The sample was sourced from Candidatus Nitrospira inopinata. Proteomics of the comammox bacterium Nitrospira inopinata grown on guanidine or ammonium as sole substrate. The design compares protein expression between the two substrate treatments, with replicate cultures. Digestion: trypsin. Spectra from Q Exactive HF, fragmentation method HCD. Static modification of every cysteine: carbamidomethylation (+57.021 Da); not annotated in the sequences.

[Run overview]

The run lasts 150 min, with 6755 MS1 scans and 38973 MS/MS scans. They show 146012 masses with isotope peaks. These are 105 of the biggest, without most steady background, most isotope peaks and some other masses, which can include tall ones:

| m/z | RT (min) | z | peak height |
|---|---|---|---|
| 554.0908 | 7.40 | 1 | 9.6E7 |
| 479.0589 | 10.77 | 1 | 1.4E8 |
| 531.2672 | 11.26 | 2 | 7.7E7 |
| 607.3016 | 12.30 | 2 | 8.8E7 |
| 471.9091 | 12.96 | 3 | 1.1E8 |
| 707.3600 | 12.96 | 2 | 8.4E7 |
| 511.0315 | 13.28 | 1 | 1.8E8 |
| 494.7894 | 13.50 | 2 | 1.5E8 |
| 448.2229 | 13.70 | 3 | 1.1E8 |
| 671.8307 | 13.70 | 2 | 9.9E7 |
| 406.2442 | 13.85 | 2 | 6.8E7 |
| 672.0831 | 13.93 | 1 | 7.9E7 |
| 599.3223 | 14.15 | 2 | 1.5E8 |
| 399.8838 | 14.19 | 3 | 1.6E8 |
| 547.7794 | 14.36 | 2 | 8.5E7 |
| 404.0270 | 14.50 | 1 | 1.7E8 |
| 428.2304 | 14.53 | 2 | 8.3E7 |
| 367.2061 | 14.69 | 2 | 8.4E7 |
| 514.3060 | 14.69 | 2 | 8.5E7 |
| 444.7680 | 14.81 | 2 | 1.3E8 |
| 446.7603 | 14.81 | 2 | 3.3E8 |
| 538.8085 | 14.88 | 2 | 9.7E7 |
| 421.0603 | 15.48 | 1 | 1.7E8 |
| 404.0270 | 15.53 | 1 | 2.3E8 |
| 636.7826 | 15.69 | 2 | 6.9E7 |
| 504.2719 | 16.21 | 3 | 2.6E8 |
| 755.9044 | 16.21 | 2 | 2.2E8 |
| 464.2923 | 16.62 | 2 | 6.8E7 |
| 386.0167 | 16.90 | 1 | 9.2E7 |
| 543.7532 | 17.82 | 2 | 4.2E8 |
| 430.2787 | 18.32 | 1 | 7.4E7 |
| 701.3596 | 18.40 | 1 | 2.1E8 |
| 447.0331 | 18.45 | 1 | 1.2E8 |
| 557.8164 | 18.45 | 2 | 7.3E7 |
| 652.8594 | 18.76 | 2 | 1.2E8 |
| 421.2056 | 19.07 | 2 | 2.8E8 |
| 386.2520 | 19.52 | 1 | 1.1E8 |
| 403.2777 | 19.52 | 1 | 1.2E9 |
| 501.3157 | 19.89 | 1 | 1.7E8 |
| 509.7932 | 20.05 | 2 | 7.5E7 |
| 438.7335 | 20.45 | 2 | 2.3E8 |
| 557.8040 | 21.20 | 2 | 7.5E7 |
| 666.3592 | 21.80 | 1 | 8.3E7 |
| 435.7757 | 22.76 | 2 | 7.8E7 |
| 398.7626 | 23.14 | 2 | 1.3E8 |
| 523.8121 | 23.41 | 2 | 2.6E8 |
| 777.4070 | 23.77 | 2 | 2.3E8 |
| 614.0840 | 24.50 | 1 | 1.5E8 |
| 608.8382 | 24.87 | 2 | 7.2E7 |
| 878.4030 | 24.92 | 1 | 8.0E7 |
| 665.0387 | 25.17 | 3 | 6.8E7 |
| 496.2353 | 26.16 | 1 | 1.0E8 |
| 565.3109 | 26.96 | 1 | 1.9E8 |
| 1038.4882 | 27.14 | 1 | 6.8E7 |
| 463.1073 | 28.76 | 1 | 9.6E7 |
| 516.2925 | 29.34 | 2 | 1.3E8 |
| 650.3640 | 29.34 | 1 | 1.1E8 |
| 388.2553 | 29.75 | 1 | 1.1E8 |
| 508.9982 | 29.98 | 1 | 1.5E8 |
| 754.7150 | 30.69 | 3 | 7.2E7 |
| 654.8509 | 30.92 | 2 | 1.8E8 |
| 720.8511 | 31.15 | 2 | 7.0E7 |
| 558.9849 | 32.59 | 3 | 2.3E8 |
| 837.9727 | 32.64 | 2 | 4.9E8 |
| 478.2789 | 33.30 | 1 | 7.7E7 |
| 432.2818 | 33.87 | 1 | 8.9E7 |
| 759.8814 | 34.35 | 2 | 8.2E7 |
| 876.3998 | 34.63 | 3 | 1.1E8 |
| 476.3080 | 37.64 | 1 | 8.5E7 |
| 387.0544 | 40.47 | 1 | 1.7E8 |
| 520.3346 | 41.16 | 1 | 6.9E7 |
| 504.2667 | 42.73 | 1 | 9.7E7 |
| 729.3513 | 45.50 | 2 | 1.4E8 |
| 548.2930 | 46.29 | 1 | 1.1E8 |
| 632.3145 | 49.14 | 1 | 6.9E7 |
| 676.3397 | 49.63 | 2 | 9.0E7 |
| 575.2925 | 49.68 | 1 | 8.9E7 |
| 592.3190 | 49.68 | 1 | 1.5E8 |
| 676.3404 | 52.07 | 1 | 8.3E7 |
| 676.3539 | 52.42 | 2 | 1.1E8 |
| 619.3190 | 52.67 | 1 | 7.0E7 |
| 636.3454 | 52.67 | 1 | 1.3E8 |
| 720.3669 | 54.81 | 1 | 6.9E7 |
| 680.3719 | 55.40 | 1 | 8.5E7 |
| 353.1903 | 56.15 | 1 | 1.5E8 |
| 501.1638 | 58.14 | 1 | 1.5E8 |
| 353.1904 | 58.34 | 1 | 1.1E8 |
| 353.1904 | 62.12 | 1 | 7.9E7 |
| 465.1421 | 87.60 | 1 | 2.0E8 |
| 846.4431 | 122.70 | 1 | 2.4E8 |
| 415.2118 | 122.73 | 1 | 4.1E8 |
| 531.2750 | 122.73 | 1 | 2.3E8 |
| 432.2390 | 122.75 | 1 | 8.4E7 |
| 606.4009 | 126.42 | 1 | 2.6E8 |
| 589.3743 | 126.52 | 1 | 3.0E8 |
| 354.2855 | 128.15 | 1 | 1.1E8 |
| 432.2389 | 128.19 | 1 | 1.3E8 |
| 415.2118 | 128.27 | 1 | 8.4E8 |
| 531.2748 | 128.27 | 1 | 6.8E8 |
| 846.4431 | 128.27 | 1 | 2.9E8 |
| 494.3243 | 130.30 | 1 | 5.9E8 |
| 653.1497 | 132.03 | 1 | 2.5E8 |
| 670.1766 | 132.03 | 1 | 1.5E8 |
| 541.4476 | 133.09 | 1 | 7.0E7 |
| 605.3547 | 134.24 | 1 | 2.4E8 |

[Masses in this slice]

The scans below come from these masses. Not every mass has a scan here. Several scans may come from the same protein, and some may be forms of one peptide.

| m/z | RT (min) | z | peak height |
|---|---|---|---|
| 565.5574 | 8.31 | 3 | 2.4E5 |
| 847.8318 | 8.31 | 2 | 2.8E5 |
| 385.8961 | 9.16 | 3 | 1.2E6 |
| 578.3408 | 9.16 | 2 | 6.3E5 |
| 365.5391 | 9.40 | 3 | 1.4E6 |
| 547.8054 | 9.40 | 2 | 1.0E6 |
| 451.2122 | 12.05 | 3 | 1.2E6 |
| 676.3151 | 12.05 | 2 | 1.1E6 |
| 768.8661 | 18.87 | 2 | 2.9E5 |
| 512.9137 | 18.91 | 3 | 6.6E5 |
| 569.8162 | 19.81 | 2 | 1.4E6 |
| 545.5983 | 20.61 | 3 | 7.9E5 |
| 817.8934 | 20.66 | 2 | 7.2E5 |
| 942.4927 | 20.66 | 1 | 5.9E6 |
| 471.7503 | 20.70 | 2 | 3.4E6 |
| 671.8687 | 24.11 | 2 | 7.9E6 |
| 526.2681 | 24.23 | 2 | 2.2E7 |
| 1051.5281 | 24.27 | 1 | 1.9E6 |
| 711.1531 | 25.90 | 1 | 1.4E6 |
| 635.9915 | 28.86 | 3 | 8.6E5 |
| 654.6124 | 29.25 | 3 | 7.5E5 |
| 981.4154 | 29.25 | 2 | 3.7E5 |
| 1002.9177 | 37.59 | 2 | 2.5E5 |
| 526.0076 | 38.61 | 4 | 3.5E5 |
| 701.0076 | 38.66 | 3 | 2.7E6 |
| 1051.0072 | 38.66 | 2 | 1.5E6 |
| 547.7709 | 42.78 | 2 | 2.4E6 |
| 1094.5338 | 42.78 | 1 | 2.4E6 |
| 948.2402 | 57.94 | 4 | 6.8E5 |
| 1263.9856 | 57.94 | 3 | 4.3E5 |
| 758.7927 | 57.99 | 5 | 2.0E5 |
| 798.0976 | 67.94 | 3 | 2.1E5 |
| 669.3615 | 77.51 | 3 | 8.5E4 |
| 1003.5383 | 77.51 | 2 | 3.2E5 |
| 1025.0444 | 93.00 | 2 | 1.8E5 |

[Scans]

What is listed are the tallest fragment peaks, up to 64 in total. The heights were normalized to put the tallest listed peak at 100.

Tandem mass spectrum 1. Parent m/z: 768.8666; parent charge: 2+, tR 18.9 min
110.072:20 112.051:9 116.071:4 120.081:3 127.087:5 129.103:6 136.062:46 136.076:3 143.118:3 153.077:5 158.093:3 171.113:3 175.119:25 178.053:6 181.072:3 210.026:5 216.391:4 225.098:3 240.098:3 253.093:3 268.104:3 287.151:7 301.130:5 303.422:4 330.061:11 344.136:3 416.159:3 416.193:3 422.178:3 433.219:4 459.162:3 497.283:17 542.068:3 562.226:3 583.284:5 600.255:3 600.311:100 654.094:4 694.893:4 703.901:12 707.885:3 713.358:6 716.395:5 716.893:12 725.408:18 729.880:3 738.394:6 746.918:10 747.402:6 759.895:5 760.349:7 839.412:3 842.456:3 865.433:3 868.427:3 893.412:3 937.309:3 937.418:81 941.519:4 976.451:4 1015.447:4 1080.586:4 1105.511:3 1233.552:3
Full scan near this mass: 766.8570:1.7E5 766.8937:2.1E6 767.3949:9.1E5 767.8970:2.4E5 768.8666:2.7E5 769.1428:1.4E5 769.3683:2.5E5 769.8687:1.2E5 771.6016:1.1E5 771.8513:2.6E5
Peptide: FREQGFGDPAQER - 99%
Fragment assignments:
- y5, 600.31
- b8, 937.42
- y1, 175.12
- b2-NH3, 287.15
- precursor-NH3^2+, 760.35
- y5-NH3, 583.28
- y9, 976.45
- b3, 433.22
- b10, 1105.51
- F immonium, 120.08
- y1-NH3, 158.09
- b3-NH3, 416.19

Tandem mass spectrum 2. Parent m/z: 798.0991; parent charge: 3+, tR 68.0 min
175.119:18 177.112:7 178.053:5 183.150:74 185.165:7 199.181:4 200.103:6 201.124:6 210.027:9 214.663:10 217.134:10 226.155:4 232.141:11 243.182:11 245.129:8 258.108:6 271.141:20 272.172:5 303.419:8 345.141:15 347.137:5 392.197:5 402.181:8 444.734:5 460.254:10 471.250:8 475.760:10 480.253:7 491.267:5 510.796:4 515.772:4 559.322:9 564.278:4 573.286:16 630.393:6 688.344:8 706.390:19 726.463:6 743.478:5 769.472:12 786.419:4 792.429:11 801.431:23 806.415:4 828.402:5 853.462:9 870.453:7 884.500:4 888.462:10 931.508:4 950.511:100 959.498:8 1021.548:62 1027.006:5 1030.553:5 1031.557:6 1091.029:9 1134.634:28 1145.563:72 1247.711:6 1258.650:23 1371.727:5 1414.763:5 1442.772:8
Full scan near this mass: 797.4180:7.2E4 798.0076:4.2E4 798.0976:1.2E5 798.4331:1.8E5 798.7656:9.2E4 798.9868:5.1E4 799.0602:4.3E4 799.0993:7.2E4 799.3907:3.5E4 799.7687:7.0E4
Peptide: MVRETALSAADLIAPFFVVEGR - 99%
Fragment assignments:
- y8, 950.51
- b11, 1145.56
- y9, 1021.55
- y10, 1134.63
- b7, 801.43
- b12, 1258.65
- y6, 706.39
- y1, 175.12
- b11^2+, 573.29
- internal-SAAD, 345.14
- precursor-NH3^3+, 792.43
- y2, 232.14
- internal-PF-CO, 217.13
- y8^2+, 475.76
- b8, 888.46
- y4, 460.25
- y5, 559.32
- y7, 853.46
- b9, 959.50
- internal-PF, 245.13
- b9-H2O^2+, 471.25
- b6, 688.34
- b14, 1442.77
- b8-H2O, 870.45
- b9^2+, 480.25
- internal-LS, 201.12
- internal-AAD, 258.11
- y11, 1247.71
- internal-PFFV, 491.27
- b8^2+, 444.73
- internal-PFF, 392.20
- b13, 1371.73
- b11-H2O^2+, 564.28
- a9, 931.51
- b10^2+, 515.77

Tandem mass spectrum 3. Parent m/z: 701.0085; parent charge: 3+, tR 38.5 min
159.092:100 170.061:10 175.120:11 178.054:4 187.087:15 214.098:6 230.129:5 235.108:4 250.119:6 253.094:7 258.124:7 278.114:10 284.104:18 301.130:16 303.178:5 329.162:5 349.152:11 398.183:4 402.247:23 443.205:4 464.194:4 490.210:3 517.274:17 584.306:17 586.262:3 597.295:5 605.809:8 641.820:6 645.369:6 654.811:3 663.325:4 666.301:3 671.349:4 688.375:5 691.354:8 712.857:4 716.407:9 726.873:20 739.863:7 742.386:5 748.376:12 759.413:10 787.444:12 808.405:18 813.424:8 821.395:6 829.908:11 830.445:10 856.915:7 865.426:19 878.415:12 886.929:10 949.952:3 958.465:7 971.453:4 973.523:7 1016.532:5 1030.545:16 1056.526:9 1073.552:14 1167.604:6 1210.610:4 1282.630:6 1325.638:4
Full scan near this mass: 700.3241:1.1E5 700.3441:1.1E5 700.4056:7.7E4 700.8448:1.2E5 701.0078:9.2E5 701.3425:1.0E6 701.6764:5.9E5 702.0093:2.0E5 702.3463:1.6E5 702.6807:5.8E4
Peptide: AAWNYAVDHGWAAK[+43.0058]DVQR - 85% or something unlisted - 15%
Fragment assignments:
- W immonium, 159.09
- y3, 402.25
- y4, 517.27
- internal-WN, 301.13
- y9, 1073.55
- y15-NH3^2+, 878.42
- y13^2+, 748.38
- y1, 175.12
- y14^2+, 829.91
- internal-NYA, 349.15
- y6, 759.41
- y7, 830.45
- y15^2+, 886.93
- internal-NY, 278.11
- y9-NH3, 1056.53
- y7-NH3, 813.42
- y10^2+, 605.81
- y13-NH3^2+, 739.86
- internal-AW, 258.12
- internal-DH, 253.09
- y14-NH3^2+, 821.40
- internal-NY-CO, 250.12
- y5, 688.38
- y8, 1016.53
- b3, 329.16
- y6-NH3, 742.39
- internal-AW-CO, 230.13
- y10-NH3^2+, 597.30
- y2, 303.18
- y11, 1325.64
- internal-WNY, 464.19
- y11^2+, 663.33
- y5-NH3, 671.35
- y12^2+, 712.86
- y16-NH3^2+, 971.45
- internal-YA, 235.11
- b4, 443.21
- y10, 1210.61
- y11-NH3^2+, 654.81

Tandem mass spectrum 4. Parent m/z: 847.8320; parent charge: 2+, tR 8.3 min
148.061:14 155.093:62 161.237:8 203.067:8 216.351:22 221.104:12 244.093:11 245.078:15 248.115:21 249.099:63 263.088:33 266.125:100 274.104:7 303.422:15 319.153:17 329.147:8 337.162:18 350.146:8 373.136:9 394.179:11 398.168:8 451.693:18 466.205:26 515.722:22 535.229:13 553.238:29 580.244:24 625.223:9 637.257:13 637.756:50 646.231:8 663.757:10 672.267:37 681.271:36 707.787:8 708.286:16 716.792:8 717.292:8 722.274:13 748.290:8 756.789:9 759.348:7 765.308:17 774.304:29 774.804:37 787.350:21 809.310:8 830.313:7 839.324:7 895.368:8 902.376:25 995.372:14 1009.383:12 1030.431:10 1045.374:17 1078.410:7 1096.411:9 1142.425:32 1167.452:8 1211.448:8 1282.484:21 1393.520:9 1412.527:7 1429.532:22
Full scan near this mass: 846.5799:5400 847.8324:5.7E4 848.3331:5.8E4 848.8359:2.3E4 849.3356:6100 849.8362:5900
Peptide: HQAESPHDQEDSADE - 99%
Fragment assignments:
- b2, 266.13
- b2-NH3, 249.10
- b11^2+, 637.76
- b14^2+ 13C, 774.80
- b12-H2O^2+, 672.27
- b12^2+, 681.27
- y2, 263.09
- y10, 1142.43
- b5, 553.24
- b14^2+, 774.30
- b4, 466.21
- b8, 902.38
- b10^2+, 580.24
- y13, 1429.53
- b9^2+, 515.72
- b7, 787.35
- b2-H2O, 248.12
- b8^2+, 451.69
- b3, 337.16
- y9, 1045.37
- b3-H2O, 319.15
- y2-H2O, 245.08
- y1, 148.06
- internal-PHDQED, 722.27
- b5-H2O, 535.23
- b7^2+, 394.18
- internal-DQ, 244.09
- b9, 1030.43
- internal-DQE, 373.14
- internal-PHD, 350.15
- b13-H2O^2+, 707.79
- y11-H2O, 1211.45
- internal-QAE, 329.15
- internal-DS, 203.07
- b13^2+ 13C, 717.29
- b13^2+, 716.79
- internal-DSA, 274.10
- precursor-NH3^2+, 839.32

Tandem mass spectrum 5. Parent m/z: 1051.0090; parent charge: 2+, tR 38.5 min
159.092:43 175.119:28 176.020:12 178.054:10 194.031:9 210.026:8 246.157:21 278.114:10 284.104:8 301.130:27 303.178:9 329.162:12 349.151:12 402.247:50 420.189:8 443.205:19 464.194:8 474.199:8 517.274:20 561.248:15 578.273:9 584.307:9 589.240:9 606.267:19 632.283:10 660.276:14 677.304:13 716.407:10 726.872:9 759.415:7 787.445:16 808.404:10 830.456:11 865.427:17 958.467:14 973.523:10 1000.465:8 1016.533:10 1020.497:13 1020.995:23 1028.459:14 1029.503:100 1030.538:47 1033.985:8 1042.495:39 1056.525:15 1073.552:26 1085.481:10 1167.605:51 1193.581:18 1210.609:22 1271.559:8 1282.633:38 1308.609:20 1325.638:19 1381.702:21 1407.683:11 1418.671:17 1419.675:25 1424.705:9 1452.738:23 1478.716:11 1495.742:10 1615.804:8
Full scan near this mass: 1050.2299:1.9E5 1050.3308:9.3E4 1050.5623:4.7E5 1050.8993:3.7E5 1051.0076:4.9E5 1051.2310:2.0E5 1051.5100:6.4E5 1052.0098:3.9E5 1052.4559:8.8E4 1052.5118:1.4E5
The same neutral mass as scan 3, at another charge and at about the same time. Recurring here: scan 3's y3, y4, y6, y7, y8, y9, y10 and y11.
Peptide: AAWNYAVDHGWAAK[+43.0058]DVQR - 90%
Fragment assignments:
- y3, 402.25
- W immonium, 159.09
- precursor-NH3^2+, 1042.50
- y1, 175.12
- internal-WN, 301.13
- y9, 1073.55
- y10, 1210.61
- y11-NH3, 1308.61
- y4, 517.27
- b4, 443.21
- b5, 606.27
- y11, 1325.64
- y10-NH3, 1193.58
- y9-NH3, 1056.53
- b9, 1028.46
- b6-NH3, 660.28
- b6, 677.30
- b3, 329.16
- internal-NYA, 349.15
- y13-NH3, 1478.72
- y12-NH3, 1407.68
- y7, 830.46
- y8, 1016.53
- internal-NY, 278.11
- y13, 1495.74
- b10, 1085.48
- b5-NH3, 589.24
- y12, 1424.71
- a5, 578.27
- y2, 303.18
- b11, 1271.56
- a9, 1000.47
- internal-WNY, 464.19
- y6, 759.42

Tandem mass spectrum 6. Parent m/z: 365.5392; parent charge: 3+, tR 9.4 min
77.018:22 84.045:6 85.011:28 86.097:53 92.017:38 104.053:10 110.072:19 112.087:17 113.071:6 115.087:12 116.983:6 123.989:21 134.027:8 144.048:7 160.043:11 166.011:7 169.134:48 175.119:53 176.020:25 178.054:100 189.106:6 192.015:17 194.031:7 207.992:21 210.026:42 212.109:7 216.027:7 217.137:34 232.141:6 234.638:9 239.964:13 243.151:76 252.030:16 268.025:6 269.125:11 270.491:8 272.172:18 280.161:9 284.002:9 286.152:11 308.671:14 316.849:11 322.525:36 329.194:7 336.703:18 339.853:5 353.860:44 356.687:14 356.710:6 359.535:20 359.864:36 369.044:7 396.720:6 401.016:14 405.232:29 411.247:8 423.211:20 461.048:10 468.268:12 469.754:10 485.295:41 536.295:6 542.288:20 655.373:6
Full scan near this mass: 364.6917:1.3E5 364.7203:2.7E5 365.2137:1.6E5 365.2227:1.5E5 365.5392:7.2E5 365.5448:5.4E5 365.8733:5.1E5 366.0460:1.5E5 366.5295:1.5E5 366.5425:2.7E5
Peptide: ERHLMRPR - 98%
Fragment assignments:
- y1, 175.12
- L/I immonium, 86.10
- precursor-NH3^3+, 359.86
- y7^3+, 322.53
- y6^2+, 405.23
- b3, 423.21
- y4-NH3, 542.29
- precursor-H2O^3+, 359.54
- H immonium, 110.07
- y2, 272.17
- y5^2+, 336.70
- R-NH3 immonium, 112.09
- b2, 286.15
- b2-NH3, 269.13
- M immonium, 104.05
- y4^2+, 280.16
- y6^3+, 270.49
- y3-NH3, 411.25
- b3^2+, 212.11
- E-H2O immonium, 84.05
- b4, 536.30
- y6-NH3^2+, 396.72
- y5-NH3, 655.37

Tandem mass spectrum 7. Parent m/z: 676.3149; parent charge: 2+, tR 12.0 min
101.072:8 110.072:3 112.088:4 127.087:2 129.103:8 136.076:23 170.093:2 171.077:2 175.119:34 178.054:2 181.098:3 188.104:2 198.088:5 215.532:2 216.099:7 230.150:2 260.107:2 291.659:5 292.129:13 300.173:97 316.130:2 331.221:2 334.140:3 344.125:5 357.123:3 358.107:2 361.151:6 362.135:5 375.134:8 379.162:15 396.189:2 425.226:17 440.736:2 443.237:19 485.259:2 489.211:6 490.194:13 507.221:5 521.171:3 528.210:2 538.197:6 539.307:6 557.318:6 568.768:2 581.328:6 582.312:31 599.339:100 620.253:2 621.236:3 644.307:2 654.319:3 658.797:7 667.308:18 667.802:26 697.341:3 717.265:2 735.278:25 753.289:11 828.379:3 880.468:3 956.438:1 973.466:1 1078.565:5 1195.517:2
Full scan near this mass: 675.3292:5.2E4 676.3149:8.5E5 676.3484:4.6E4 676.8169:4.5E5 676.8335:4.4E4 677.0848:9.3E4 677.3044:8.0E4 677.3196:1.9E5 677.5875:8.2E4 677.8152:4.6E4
Peptide: QSYQMDPGNRR - 99%
Fragment assignments:
- y5, 599.34
- y5^2+, 300.17
- y1, 175.12
- y5-NH3, 582.31
- precursor-NH3^2+, 667.80
- b6-H2O, 735.28
- Y immonium, 136.08
- precursor-H2O^2+, 667.31
- internal-PGNR, 425.23
- b3, 379.16
- internal-YQ, 292.13
- b4-NH3, 490.19
- b6, 753.29
- a1, 101.07
- internal-QMD, 375.13
- b2, 216.10
- internal-YQMD, 538.20
- b3-H2O, 361.15
- b4-H2O, 489.21
- b2-H2O, 198.09
- y5-NH3^2+, 291.66
- b4, 507.22
- b3-NH3, 362.14
- R-NH3 immonium, 112.09
- y7-NH3, 828.38
- b5-NH3, 621.24
- y6-NH3, 697.34
- a2, 188.10
- y2, 331.22
- y4-NH3, 485.26
- internal-QM, 260.11
- b5-H2O, 620.25
- y9^2+, 568.77
- y8-NH3, 956.44
- y8, 973.47

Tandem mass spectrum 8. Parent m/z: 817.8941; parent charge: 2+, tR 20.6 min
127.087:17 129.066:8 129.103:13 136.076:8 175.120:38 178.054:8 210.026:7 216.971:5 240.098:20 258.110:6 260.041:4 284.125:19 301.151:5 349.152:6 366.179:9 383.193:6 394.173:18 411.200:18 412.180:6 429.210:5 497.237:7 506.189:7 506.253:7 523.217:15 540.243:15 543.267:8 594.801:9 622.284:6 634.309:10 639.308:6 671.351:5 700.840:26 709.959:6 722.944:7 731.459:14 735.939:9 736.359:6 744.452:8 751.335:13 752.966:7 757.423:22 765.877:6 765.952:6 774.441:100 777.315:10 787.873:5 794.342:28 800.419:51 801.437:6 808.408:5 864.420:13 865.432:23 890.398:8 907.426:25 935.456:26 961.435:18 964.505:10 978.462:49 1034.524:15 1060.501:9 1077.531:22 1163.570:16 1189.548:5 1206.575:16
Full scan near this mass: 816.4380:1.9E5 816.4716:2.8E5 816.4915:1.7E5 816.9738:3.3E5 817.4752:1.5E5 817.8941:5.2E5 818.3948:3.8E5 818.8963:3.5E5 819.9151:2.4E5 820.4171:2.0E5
Peptide: YAPDSHVGHYYLGR - 90%
Fragment assignments:
- y1, 175.12
- y12^2+, 700.84
- y7, 865.43
- y8, 964.51
- y10^2+, 594.80
- Y immonium, 136.08
- y13^2+, 736.36
- y6, 808.41
- y5, 671.35

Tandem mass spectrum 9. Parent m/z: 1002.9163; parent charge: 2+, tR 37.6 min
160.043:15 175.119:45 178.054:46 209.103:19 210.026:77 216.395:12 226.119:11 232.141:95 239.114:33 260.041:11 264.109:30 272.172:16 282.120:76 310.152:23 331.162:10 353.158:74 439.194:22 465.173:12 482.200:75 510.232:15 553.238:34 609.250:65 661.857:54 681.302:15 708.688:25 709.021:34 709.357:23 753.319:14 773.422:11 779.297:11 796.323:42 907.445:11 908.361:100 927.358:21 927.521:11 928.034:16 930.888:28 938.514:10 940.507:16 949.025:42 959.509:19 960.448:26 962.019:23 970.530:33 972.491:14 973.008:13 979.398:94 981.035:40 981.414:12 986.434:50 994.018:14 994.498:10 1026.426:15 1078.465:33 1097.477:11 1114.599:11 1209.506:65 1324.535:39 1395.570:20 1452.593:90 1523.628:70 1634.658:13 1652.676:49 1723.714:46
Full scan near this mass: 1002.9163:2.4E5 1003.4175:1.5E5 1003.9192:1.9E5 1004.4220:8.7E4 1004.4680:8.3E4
Peptide: [+43.0058]-THAEAGADMVAPSDMMDGR - 90%
Fragment assignments:
- y8, 908.36
- y2, 232.14
- y9, 979.40
- y14, 1452.59
- b2, 282.12
- b4, 482.20
- b3, 353.16
- y15, 1523.63
- y5, 609.25
- y11, 1209.51
- y16, 1652.68
- y17, 1723.71
- y1, 175.12
- b8, 796.32
- y12, 1324.54
- b5, 553.24
- y10, 1078.47
- b2-H2O, 264.11
- y18^2+, 930.89
- b9, 927.36
- y13, 1395.57
- internal-HA, 209.10
- b7, 681.30
- b10, 1026.43
- y15-H2O^2+, 753.32
- y16-H2O, 1634.66
- b11, 1097.48

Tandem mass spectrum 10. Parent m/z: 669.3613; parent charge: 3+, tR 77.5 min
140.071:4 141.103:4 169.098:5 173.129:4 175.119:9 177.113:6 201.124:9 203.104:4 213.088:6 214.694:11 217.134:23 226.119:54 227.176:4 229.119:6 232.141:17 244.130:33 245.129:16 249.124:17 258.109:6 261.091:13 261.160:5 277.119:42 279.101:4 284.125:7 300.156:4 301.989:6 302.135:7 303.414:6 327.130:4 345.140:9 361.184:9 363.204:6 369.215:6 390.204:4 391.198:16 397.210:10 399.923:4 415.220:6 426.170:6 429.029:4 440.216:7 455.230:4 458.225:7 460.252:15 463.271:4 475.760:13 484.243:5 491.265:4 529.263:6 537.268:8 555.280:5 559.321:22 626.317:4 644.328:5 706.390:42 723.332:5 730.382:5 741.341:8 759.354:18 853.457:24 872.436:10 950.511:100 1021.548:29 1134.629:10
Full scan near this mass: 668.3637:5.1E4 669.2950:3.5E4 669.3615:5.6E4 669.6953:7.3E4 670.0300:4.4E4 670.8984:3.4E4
Against scan 2, the neutral mass is about 386.21 Da lighter. Recurring here: that scan's y4, y5, y6, y7, y8, y8^2+, y9 and y10. Shifted by that mass: that scan's b6 to 302.14 (b3 here), b7 to 415.22 (b4 here), b11 to 759.35 (b8 here), b12 to 872.44 (b9 here).
Peptide: ETALSAADLIAPFFVVEGR - 99%
Fragment assignments:
- y8, 950.51
- y6, 706.39
- y9, 1021.55
- y7, 853.46
- internal-PF-CO, 217.13
- y5, 559.32
- b8, 759.35
- y2, 232.14
- internal-PF, 245.13
- y4, 460.25
- y8^2+, 475.76
- y10, 1134.63
- b9, 872.44
- b4-H2O, 397.21
- internal-LS, 201.12
- y1, 175.12
- internal-SAAD, 345.14
- y3, 361.18
- b8-H2O, 741.34
- b3-H2O, 284.13
- b3, 302.14
- internal-AAD, 258.11
- internal-DL, 229.12
- b4, 415.22
- b2-H2O, 213.09
- b5-H2O, 484.24
- b6-H2O, 555.28
- b7, 644.33
- internal-AP, 169.10
- internal-LS-CO, 173.13
- b7-H2O, 626.32
- internal-PFFV, 491.27
- internal-AP-CO, 141.10
- internal-ADL, 300.16
- internal-LI, 227.18
- a2, 203.10

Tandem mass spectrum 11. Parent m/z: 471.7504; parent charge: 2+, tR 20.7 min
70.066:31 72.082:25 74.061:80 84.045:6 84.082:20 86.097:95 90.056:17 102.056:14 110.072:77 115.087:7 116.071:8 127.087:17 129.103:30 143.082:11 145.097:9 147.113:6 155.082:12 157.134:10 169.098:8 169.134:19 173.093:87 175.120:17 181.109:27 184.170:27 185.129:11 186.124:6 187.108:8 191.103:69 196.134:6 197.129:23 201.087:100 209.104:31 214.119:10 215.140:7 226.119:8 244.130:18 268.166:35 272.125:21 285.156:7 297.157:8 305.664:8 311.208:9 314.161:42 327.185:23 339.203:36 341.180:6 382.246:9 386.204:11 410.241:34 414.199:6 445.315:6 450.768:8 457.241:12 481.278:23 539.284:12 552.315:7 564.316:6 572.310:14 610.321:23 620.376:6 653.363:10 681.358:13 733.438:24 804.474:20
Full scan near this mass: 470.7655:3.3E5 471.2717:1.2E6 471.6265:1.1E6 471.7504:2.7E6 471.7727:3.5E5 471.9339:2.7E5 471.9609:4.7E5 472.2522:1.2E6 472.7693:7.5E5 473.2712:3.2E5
Peptide: AEAPVAAAATA - 95%
Fragment assignments:
- b2, 201.09
- a2, 173.09
- T immonium, 74.06
- y2, 191.10
- internal-APVA, 339.20
- internal-APV, 268.17
- internal-PVAAA, 410.24
- P immonium, 70.07
- V immonium, 72.08
- b7, 610.32
- internal-PVAAAA, 481.28
- b3, 272.13
- a3, 244.13
- y1, 90.06
- E immonium, 102.06
- b8, 681.36
- y6-H2O, 457.24
- b6, 539.28
- y5-H2O, 386.20
- internal-AAA, 214.12
- y8-H2O, 653.36
- internal-AAAA, 285.16
- E-H2O immonium, 84.05

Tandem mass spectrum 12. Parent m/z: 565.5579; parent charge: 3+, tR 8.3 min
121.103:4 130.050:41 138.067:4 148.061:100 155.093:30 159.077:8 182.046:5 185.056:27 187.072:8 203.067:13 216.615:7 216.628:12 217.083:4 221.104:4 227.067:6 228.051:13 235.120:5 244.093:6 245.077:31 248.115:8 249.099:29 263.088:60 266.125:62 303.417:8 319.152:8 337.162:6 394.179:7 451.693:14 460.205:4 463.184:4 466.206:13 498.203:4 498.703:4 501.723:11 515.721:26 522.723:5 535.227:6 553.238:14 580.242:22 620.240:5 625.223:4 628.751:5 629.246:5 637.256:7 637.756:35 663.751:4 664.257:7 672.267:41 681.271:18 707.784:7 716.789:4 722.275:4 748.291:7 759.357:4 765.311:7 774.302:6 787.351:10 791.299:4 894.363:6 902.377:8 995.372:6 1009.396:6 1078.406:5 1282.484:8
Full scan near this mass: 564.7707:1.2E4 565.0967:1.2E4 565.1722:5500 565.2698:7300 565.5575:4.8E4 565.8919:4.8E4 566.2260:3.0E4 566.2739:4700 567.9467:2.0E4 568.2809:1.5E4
Same neutral mass as scan 4, in a different charge state and at about the same time. Recurring here: scan 4's b9^2+, b10^2+, b11^2+, b12^2+, b13^2+, b14^2+, y1 and y2.
Peptide: HQAESPHDQEDSADE - 99%
Fragment assignments:
- y1, 148.06
- b2, 266.13
- y2, 263.09
- b12-H2O^2+, 672.27
- y1-H2O, 130.05
- b11^2+, 637.76
- y2-H2O, 245.08
- b2-NH3, 249.10
- internal-DS-H2O, 185.06
- b9^2+, 515.72
- b10^2+, 580.24
- b12^2+, 681.27
- b5, 553.24
- b8^2+, 451.69
- internal-DS, 203.07
- b4, 466.21
- b7, 787.35
- internal-SA, 159.08
- internal-AD, 187.07
- b8, 902.38
- b2-H2O, 248.12
- b3-H2O, 319.15
- b7^2+, 394.18
- b13-H2O^2+, 707.78
- b5-H2O, 535.23
- b3, 337.16
- b14^2+, 774.30
- internal-DQ, 244.09
- b11-NH3^2+, 629.25
- b11-H2O^2+, 628.75
- internal-PH, 235.12
- internal-PHDQED, 722.28
- b13^2+, 716.79
- internal-ES, 217.08
- a7, 759.36

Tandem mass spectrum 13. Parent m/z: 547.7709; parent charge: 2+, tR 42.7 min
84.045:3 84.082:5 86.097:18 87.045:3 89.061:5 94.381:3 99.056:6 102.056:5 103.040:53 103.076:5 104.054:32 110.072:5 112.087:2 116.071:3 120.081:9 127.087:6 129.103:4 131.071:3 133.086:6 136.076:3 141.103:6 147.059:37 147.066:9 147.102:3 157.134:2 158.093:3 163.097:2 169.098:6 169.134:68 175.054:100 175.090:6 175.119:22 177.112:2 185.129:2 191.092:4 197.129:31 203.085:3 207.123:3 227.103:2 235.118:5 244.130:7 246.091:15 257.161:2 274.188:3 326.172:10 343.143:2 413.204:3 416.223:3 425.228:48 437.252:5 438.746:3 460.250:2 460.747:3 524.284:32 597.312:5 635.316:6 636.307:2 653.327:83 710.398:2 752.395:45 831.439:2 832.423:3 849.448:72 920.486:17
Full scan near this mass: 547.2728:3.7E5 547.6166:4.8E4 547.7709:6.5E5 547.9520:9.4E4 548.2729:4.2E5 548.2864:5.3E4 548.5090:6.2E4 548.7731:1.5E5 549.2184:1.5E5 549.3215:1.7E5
Peptide: [+43.0058]-MAPVESYVR - 90%
Fragment assignments:
- b1, 175.05
- y5, 653.33
- y7, 849.45
- internal-PV-CO, 169.13
- y7^2+, 425.23
- y6, 752.40
- a1, 147.06
- y4, 524.28
- M immonium, 104.05
- internal-PV, 197.13
- y1, 175.12
- y8, 920.49
- b2, 246.09
- internal-PVE, 326.17
- y5-H2O, 635.32
- internal-AP, 169.10
- internal-AP-CO, 141.10
- y3, 437.25
- E immonium, 102.06
- Y immonium, 136.08
- y8^2+, 460.75
- y1-NH3, 158.09
- y7-H2O^2+, 416.22
- y7-NH3, 832.42
- E-H2O immonium, 84.05
- y2, 274.19
- internal-PVES, 413.20
- y2-NH3, 257.16
- b3, 343.14
- R-NH3 immonium, 112.09
- y5-NH3, 636.31
- y7-H2O, 831.44

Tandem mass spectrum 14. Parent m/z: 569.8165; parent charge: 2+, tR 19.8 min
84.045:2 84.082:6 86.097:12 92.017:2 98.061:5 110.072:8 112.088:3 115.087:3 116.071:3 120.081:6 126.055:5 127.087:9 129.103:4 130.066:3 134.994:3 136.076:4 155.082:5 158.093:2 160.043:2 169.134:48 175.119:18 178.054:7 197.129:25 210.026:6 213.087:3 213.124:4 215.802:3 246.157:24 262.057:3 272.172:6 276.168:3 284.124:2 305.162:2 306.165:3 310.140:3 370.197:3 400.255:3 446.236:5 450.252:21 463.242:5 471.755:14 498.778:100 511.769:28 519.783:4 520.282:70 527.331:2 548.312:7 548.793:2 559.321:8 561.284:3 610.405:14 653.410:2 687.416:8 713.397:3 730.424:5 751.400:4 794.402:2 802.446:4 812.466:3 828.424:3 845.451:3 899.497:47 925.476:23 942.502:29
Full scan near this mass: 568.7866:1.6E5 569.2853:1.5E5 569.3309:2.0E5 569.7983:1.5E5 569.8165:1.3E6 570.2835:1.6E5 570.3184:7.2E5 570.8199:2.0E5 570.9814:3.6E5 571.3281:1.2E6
Peptide: VPPDK[+43.0058]LAEAR - 90%
Fragment assignments:
- y9^2+, 520.28
- a2, 169.13
- y8, 942.50
- y9-NH3^2+, 511.77
- b2, 197.13
- y2, 246.16
- y8-NH3, 925.48
- y1, 175.12
- y8^2+, 471.76
- L/I immonium, 86.10
- y5, 559.32
- y4, 446.24
- y8-NH3^2+, 463.24
- y6, 730.42
- b3-H2O, 276.17
- R-NH3 immonium, 112.09
- internal-PPD, 310.14
- y7, 845.45
- y6-NH3, 713.40
- internal-PD, 213.09
- y7-NH3, 828.42
- y1-NH3, 158.09
- E-H2O immonium, 84.05

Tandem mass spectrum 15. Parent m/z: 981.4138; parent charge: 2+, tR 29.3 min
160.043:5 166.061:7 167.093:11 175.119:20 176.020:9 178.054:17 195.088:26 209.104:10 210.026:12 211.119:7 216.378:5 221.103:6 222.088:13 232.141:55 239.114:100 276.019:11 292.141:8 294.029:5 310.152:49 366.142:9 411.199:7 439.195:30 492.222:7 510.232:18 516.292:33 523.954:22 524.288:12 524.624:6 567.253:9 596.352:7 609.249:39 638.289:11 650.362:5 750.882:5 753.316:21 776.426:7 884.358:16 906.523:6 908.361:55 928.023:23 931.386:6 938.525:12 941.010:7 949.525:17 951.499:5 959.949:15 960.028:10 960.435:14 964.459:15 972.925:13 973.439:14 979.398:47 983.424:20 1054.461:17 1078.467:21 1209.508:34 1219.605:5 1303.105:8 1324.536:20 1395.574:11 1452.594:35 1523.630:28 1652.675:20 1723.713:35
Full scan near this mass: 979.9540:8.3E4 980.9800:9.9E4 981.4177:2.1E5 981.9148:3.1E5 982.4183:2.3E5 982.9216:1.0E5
Relative to scan 9, this peptide measures about 43.00 Da lighter. Recurring here: that scan's y10, y11, y12, y13, y14, y15, y16 and y17. Moved by the same mass: scan 9's b2 to 239.11, b3 to 310.15, b4 to 439.20, b5 to 510.23, b7 to 638.29.
Peptide: THAEAGADMVAPSDMMDGR - 99%
Fragment assignments:
- b2, 239.11
- y2, 232.14
- y8, 908.36
- b3, 310.15
- y9, 979.40
- y5, 609.25
- y17, 1723.71
- y14, 1452.59
- y11, 1209.51
- b4, 439.20
- y15, 1523.63
- y10, 1078.47
- b8, 753.32
- y12, 1324.54
- y16, 1652.68
- y1, 175.12
- b10, 983.42
- b5, 510.23
- b11, 1054.46
- b9, 884.36
- b7, 638.29
- y13, 1395.57
- internal-HA, 209.10
- b6, 567.25
- b3-H2O, 292.14
- b10^2+, 492.22
- a2, 211.12
- a4, 411.20
- b2-H2O, 221.10

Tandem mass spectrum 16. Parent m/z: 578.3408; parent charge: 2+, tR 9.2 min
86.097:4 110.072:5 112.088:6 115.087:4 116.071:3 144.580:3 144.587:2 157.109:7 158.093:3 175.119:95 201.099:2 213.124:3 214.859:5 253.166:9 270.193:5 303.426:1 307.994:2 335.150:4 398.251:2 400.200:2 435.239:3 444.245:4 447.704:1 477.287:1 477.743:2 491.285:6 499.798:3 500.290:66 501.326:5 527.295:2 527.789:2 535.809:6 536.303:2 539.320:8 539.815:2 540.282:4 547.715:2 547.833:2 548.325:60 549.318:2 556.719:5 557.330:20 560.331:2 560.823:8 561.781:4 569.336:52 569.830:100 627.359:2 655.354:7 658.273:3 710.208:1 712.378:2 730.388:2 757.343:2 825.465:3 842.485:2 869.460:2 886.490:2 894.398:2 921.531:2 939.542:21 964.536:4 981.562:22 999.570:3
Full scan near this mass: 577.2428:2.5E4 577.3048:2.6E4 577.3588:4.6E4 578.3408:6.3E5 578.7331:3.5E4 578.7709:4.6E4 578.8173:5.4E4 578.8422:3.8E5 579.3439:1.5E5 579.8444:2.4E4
Peptide: LRQQEGLRR - 95%
Fragment assignments:
- precursor-NH3^2+, 569.83
- y1, 175.12
- precursor-H2O^2+, 569.34
- b8, 981.56
- b2-NH3, 253.17
- b5, 655.35
- y1-H2O, 157.11
- b8^2+, 491.29
- R-NH3 immonium, 112.09
- b2, 270.19
- y4, 501.33
- L/I immonium, 86.10
- b8-NH3, 964.54
- b7, 825.47
- y7-NH3^2+, 435.24
- y1-NH3, 158.09
- b6, 712.38
- y7-NH3, 869.46
- y7, 886.49
- a5, 627.36
- b3, 398.25

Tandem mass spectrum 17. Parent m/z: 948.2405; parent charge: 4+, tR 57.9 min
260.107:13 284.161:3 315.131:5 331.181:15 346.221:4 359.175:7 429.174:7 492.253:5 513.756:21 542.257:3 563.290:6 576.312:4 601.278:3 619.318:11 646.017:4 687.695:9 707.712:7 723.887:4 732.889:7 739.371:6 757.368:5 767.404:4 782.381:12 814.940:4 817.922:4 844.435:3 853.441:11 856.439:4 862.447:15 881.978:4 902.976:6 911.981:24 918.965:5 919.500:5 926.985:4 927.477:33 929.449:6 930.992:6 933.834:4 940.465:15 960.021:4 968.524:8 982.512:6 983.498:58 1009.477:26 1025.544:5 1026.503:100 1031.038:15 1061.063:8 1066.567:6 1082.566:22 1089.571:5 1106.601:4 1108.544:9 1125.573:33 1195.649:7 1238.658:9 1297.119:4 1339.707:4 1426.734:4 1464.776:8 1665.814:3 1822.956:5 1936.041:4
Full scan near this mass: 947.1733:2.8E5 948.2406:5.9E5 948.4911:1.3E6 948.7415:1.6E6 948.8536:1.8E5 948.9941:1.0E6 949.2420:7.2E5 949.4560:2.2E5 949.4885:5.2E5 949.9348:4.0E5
Peptide: MAGVGGQGVVTGSHILSTAVINAGGESTIVPFYGSEK[+43.0058]R - 90%
Fragment assignments:
- y8, 1026.50
- y9, 1125.57
- y8-NH3, 1009.48
- b20^2+, 911.98
- y8^2+, 513.76
- b11-NH3, 940.47
- a4, 331.18
- b19^2+, 862.45
- b3, 260.11
- y6, 782.38
- b19-H2O^2+, 853.44
- y5, 619.32
- y10, 1238.66
- y9-NH3, 1108.54
- b16, 1464.78
- b21^2+, 968.52
- b23^2+, 1061.06
- b4, 359.18
- b16^2+, 732.89
- y7, 929.45
- y9^2+, 563.29
- b20-H2O^2+, 902.98
- b22^2+, 1025.54
- internal-AGGE, 315.13
- b20, 1822.96
- b9, 757.37
- b24^2+, 1089.57
- b21, 1936.04
- y11, 1339.71
- y2, 346.22
- b10, 856.44
- b18-H2O^2+, 817.92
- b16-H2O^2+, 723.89
- b17-H2O^2+, 767.40
- y12, 1426.73
- b7, 601.28

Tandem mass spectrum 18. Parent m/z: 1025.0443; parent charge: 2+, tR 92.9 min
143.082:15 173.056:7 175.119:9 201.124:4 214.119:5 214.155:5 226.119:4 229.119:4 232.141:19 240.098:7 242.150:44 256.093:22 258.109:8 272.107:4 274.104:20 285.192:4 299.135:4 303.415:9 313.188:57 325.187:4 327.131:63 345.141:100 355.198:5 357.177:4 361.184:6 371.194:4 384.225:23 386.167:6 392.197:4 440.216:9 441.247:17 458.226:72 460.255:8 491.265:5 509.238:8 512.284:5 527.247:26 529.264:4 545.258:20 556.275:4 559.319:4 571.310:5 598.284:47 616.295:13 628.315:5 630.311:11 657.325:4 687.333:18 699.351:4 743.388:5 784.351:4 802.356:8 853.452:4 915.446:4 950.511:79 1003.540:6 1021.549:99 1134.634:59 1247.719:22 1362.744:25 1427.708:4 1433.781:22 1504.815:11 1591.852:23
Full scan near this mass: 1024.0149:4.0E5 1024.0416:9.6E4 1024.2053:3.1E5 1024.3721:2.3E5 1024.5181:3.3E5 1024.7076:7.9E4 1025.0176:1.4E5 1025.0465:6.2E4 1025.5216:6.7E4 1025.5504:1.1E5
Relative to scan 10, the neutral mass is about 43.01 Da heavier. Shared peaks include scan 10's y2, y3, y4, y5, y7, y8, y9 and y10. Shifted by that mass: scan 10's b3 to 345.14, b4 to 458.23, b7 to 687.33, b8 to 802.36, b9 to 915.45.
Peptide: [+43.0058]-ETALSAADLIAPFFVVEGR - 90%
Fragment assignments:
- b3, 345.14
- y9, 1021.55
- y8, 950.51
- b4, 458.23
- b3-H2O, 327.13
- y10, 1134.63
- b6-H2O, 598.28
- b5-H2O, 527.25
- y12, 1362.74
- y15, 1591.85
- y11, 1247.72
- y13, 1433.78
- b2-H2O, 256.09
- b2, 274.10
- b5, 545.26
- y2, 232.14
- b7, 687.33
- internal-AA, 143.08
- b6, 616.30
- y14, 1504.82
- b4-H2O, 440.22
- y1, 175.12
- internal-AAD, 258.11
- b8, 802.36
- y4, 460.26
- b1, 173.06
- y3, 361.18
- y9-H2O, 1003.54
- internal-PFFV, 491.27
- internal-PFF, 392.20
- b9, 915.45
- internal-AADL, 371.19
- b8-H2O, 784.35
- y5, 559.32
- y7, 853.45
- internal-DL, 229.12
- internal-LS, 201.12

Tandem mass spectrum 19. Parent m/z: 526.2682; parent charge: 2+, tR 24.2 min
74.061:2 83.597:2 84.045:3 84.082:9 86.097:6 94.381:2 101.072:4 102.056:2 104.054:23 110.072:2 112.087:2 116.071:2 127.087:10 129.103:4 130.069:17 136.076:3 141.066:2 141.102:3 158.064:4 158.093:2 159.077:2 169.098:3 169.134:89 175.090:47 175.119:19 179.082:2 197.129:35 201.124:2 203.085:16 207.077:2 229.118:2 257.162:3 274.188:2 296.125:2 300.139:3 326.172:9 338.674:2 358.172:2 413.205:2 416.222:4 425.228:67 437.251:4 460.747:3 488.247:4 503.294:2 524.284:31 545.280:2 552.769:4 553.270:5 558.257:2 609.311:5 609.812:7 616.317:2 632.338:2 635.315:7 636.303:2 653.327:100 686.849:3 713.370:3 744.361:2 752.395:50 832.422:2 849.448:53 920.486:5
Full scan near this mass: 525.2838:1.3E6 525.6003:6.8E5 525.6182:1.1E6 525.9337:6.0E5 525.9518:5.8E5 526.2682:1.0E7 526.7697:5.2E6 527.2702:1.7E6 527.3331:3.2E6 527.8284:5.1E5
Compared with scan 13, the neutral mass is about 43.01 Da lighter. Shared peaks include that scan's y3, y4, y5, y6, y7, y7^2+, y8 and y8^2+. Shifted by that mass: scan 13's b2 to 203.09, b3 to 300.14.
Peptide: MAPVESYVR - 99%
Fragment assignments:
- y5, 653.33
- internal-PV-CO, 169.13
- y7^2+, 425.23
- y7, 849.45
- y6, 752.40
- a2, 175.09
- internal-PV, 197.13
- y4, 524.28
- M immonium, 104.05
- y1, 175.12
- b2, 203.09
- internal-PVE, 326.17
- y5-H2O, 635.32
- y8, 920.49
- y3, 437.25
- y7-H2O^2+, 416.22
- internal-AP, 169.10
- internal-AP-CO, 141.10
- Y immonium, 136.08
- E-H2O immonium, 84.05
- y8^2+, 460.75
- b3, 300.14
- y2-NH3, 257.16
- y1-NH3, 158.09
- internal-VE, 229.12
- y2, 274.19
- internal-VE-CO, 201.12
- internal-PVES, 413.21
- y7-NH3, 832.42
- R-NH3 immonium, 112.09
- y5-NH3, 636.30
- E immonium, 102.06

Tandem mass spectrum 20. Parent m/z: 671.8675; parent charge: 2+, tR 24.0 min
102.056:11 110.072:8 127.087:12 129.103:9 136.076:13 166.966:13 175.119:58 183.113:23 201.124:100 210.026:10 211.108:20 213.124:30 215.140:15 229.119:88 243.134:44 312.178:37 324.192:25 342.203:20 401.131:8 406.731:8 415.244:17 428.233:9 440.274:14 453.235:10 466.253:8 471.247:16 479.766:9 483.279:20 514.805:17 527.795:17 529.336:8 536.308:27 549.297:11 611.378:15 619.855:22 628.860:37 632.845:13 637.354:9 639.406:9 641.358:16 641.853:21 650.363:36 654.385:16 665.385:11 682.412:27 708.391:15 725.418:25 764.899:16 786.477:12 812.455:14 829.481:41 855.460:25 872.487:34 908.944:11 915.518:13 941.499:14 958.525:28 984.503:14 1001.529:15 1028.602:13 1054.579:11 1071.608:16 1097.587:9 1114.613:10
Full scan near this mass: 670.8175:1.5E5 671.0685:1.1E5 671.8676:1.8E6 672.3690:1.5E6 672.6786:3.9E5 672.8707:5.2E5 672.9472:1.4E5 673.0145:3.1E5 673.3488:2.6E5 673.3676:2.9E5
Peptide: LDLEQWIRNR - 80% or something unlisted - 20%
Fragment assignments:
- a2, 201.12
- b2, 229.12
- y1, 175.12
- y6, 872.49
- b3-H2O, 324.19
- y6-NH3, 855.46
- b2-H2O, 211.11
- b3, 342.20
- b4, 471.25
- y7, 1001.53
- y7-NH3, 984.50
- b8, 1054.58
- E immonium, 102.06
- y8-NH3^2+, 549.30
- y8, 1114.61
- b4-H2O, 453.24
- y8-NH3, 1097.59
- y3-NH3, 428.23

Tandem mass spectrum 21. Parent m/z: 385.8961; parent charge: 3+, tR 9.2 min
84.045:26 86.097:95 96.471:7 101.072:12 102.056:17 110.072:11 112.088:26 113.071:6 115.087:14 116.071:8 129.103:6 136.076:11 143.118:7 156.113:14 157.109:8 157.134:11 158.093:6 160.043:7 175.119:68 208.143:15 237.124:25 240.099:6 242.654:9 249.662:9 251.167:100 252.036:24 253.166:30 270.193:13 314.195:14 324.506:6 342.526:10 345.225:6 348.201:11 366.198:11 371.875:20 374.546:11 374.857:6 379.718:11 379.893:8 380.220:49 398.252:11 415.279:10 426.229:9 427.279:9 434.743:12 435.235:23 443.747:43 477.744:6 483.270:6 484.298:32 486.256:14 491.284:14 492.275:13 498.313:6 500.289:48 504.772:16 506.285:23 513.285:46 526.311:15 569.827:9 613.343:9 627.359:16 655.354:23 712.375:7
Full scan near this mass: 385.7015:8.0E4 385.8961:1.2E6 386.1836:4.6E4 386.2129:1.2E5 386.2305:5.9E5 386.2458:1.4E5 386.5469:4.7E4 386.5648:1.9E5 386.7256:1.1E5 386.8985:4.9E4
Same neutral mass as scan 16, in a different charge state and at about the same time. The peaks in common include that scan's b2, b3, b5, b6, b8^2+ and y1.
Peptide: LRQQEGLRR - 99%
Fragment assignments:
- y4^2+, 251.17
- L/I immonium, 86.10
- y1, 175.12
- precursor-NH3^3+, 380.22
- y8-NH3^2+, 513.29
- y7^2+, 443.75
- y4-NH3, 484.30
- b2-NH3, 253.17
- R-NH3 immonium, 112.09
- E-H2O immonium, 84.05
- b5, 655.35
- y7-NH3^2+, 435.24
- E immonium, 102.06
- a5, 627.36
- b4, 526.31
- y2-NH3, 314.20
- b8^2+, 491.28
- b2, 270.19
- Q immonium, 101.07
- y7-H2O^2+, 434.74
- y6^2+, 379.72
- b3, 398.25
- y8^3+, 348.20
- y5-NH3, 613.34
- y3-NH3, 427.28
- y4-NH3^2+, 242.65
- precursor-H2O^3+, 379.89
- y1-H2O, 157.11
- b6, 712.38
- a4, 498.31
- y1-NH3, 158.09

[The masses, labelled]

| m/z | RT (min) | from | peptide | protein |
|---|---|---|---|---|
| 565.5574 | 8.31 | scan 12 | HQAESPHDQEDSADE | Putative Cytochrome c (Modular protein) (A0A0S4KQZ8) |
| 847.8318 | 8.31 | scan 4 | HQAESPHDQEDSADE | Putative Cytochrome c (Modular protein) (A0A0S4KQZ8) |
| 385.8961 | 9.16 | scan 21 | LRQQEGLRR | hemB |
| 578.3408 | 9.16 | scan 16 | LRQQEGLRR | hemB |
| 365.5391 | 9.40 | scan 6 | ERHLMRPR | Putative Cytochrome c (Modular protein) (A0A0S4KQZ8) |
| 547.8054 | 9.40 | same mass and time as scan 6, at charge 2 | ERHLMRPR | Putative Cytochrome c (Modular protein) (A0A0S4KQZ8) |
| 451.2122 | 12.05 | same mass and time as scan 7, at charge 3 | QSYQMDPGNRR | hemB |
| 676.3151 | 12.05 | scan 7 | QSYQMDPGNRR | hemB |
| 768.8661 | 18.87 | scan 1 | FREQGFGDPAQER | Uncharacterized protein (A0A0S4L0R7) |
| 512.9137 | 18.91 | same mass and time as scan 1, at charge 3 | FREQGFGDPAQER | Uncharacterized protein (A0A0S4L0R7) |
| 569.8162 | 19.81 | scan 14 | VPPDK[+43.0058]LAEAR | Putative Cytochrome c (Modular protein) (A0A0S4KQZ8) |
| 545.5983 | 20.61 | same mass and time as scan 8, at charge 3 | YAPDSHVGHYYLGR | Uncharacterized protein (A0A0S4L0R7) |
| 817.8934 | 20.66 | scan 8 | YAPDSHVGHYYLGR | Uncharacterized protein (A0A0S4L0R7) |
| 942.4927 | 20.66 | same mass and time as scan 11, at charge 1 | AEAPVAAAATA | forC |
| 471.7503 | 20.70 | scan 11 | AEAPVAAAATA | forC |
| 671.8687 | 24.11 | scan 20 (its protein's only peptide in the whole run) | LDLEQWIRNR (uncertain) | DNA binding domain-containing protein (A0A0S4KZ67), if the peptide is right (rests on one peptide) |
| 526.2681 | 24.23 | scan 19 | MAPVESYVR | forC |
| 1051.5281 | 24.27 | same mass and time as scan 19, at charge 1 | MAPVESYVR | forC |
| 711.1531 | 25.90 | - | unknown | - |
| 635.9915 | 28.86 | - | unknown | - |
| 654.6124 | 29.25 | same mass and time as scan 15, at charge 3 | THAEAGADMVAPSDMMDGR | hemB |
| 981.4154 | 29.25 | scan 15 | THAEAGADMVAPSDMMDGR | hemB |
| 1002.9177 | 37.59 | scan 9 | [+43.0058]-THAEAGADMVAPSDMMDGR | hemB |
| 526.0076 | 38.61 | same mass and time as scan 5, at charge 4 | AAWNYAVDHGWAAK[+43.0058]DVQR | forC |
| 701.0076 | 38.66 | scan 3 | AAWNYAVDHGWAAK[+43.0058]DVQR | forC |
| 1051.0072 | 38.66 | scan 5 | AAWNYAVDHGWAAK[+43.0058]DVQR | forC |
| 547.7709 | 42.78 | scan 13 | [+43.0058]-MAPVESYVR | forC |
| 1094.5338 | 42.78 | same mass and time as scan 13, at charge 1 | [+43.0058]-MAPVESYVR | forC |
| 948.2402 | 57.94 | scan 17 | MAGVGGQGVVTGSHILSTAVINAGGESTIVPFYGSEK[+43.0058]R | forC |
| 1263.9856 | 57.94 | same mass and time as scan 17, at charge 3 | MAGVGGQGVVTGSHILSTAVINAGGESTIVPFYGSEK[+43.0058]R | forC |
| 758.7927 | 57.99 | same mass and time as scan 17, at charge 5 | MAGVGGQGVVTGSHILSTAVINAGGESTIVPFYGSEK[+43.0058]R | forC |
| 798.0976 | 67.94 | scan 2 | MVRETALSAADLIAPFFVVEGR | hemB |
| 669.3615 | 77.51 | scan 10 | ETALSAADLIAPFFVVEGR | hemB |
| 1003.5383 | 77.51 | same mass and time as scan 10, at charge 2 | ETALSAADLIAPFFVVEGR | hemB |
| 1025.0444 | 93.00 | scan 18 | [+43.0058]-ETALSAADLIAPFFVVEGR | hemB |

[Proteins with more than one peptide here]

- Scans 1 and 8: 2 peptides of Uncharacterized protein (NITINOP_2646, A0A0S4L0R7, Candidatus Nitrospira). These scans cover residues 202-215 and 589-601 of its 621 residues.
- Scans 2, 7, 9, 10, 15, 16, 18 and 21: 5 peptides of Delta-aminolevulinic acid dehydratase (hemB, A0A0S4KVS6, Candidatus Nitrospira). These scans cover residues 11-41, 153-171 and 218-228 of its 323 residues.
- Scans 3, 5, 11, 13, 17 and 19: 4 peptides of 2-oxoglutarate:ferredoxin oxidoredutase gamma subunit (forC, A0A0S4KLA1, Candidatus Nitrospira). These scans cover residues 9-55 and 211-239 of its 239 residues.
- Scans 4, 6, 12 and 14: 3 peptides of Putative Cytochrome c (Modular protein) (NITINOP_0633, A0A0S4KQZ8, Candidatus Nitrospira). These scans cover residues 24-41 and 164-178 of its 178 residues.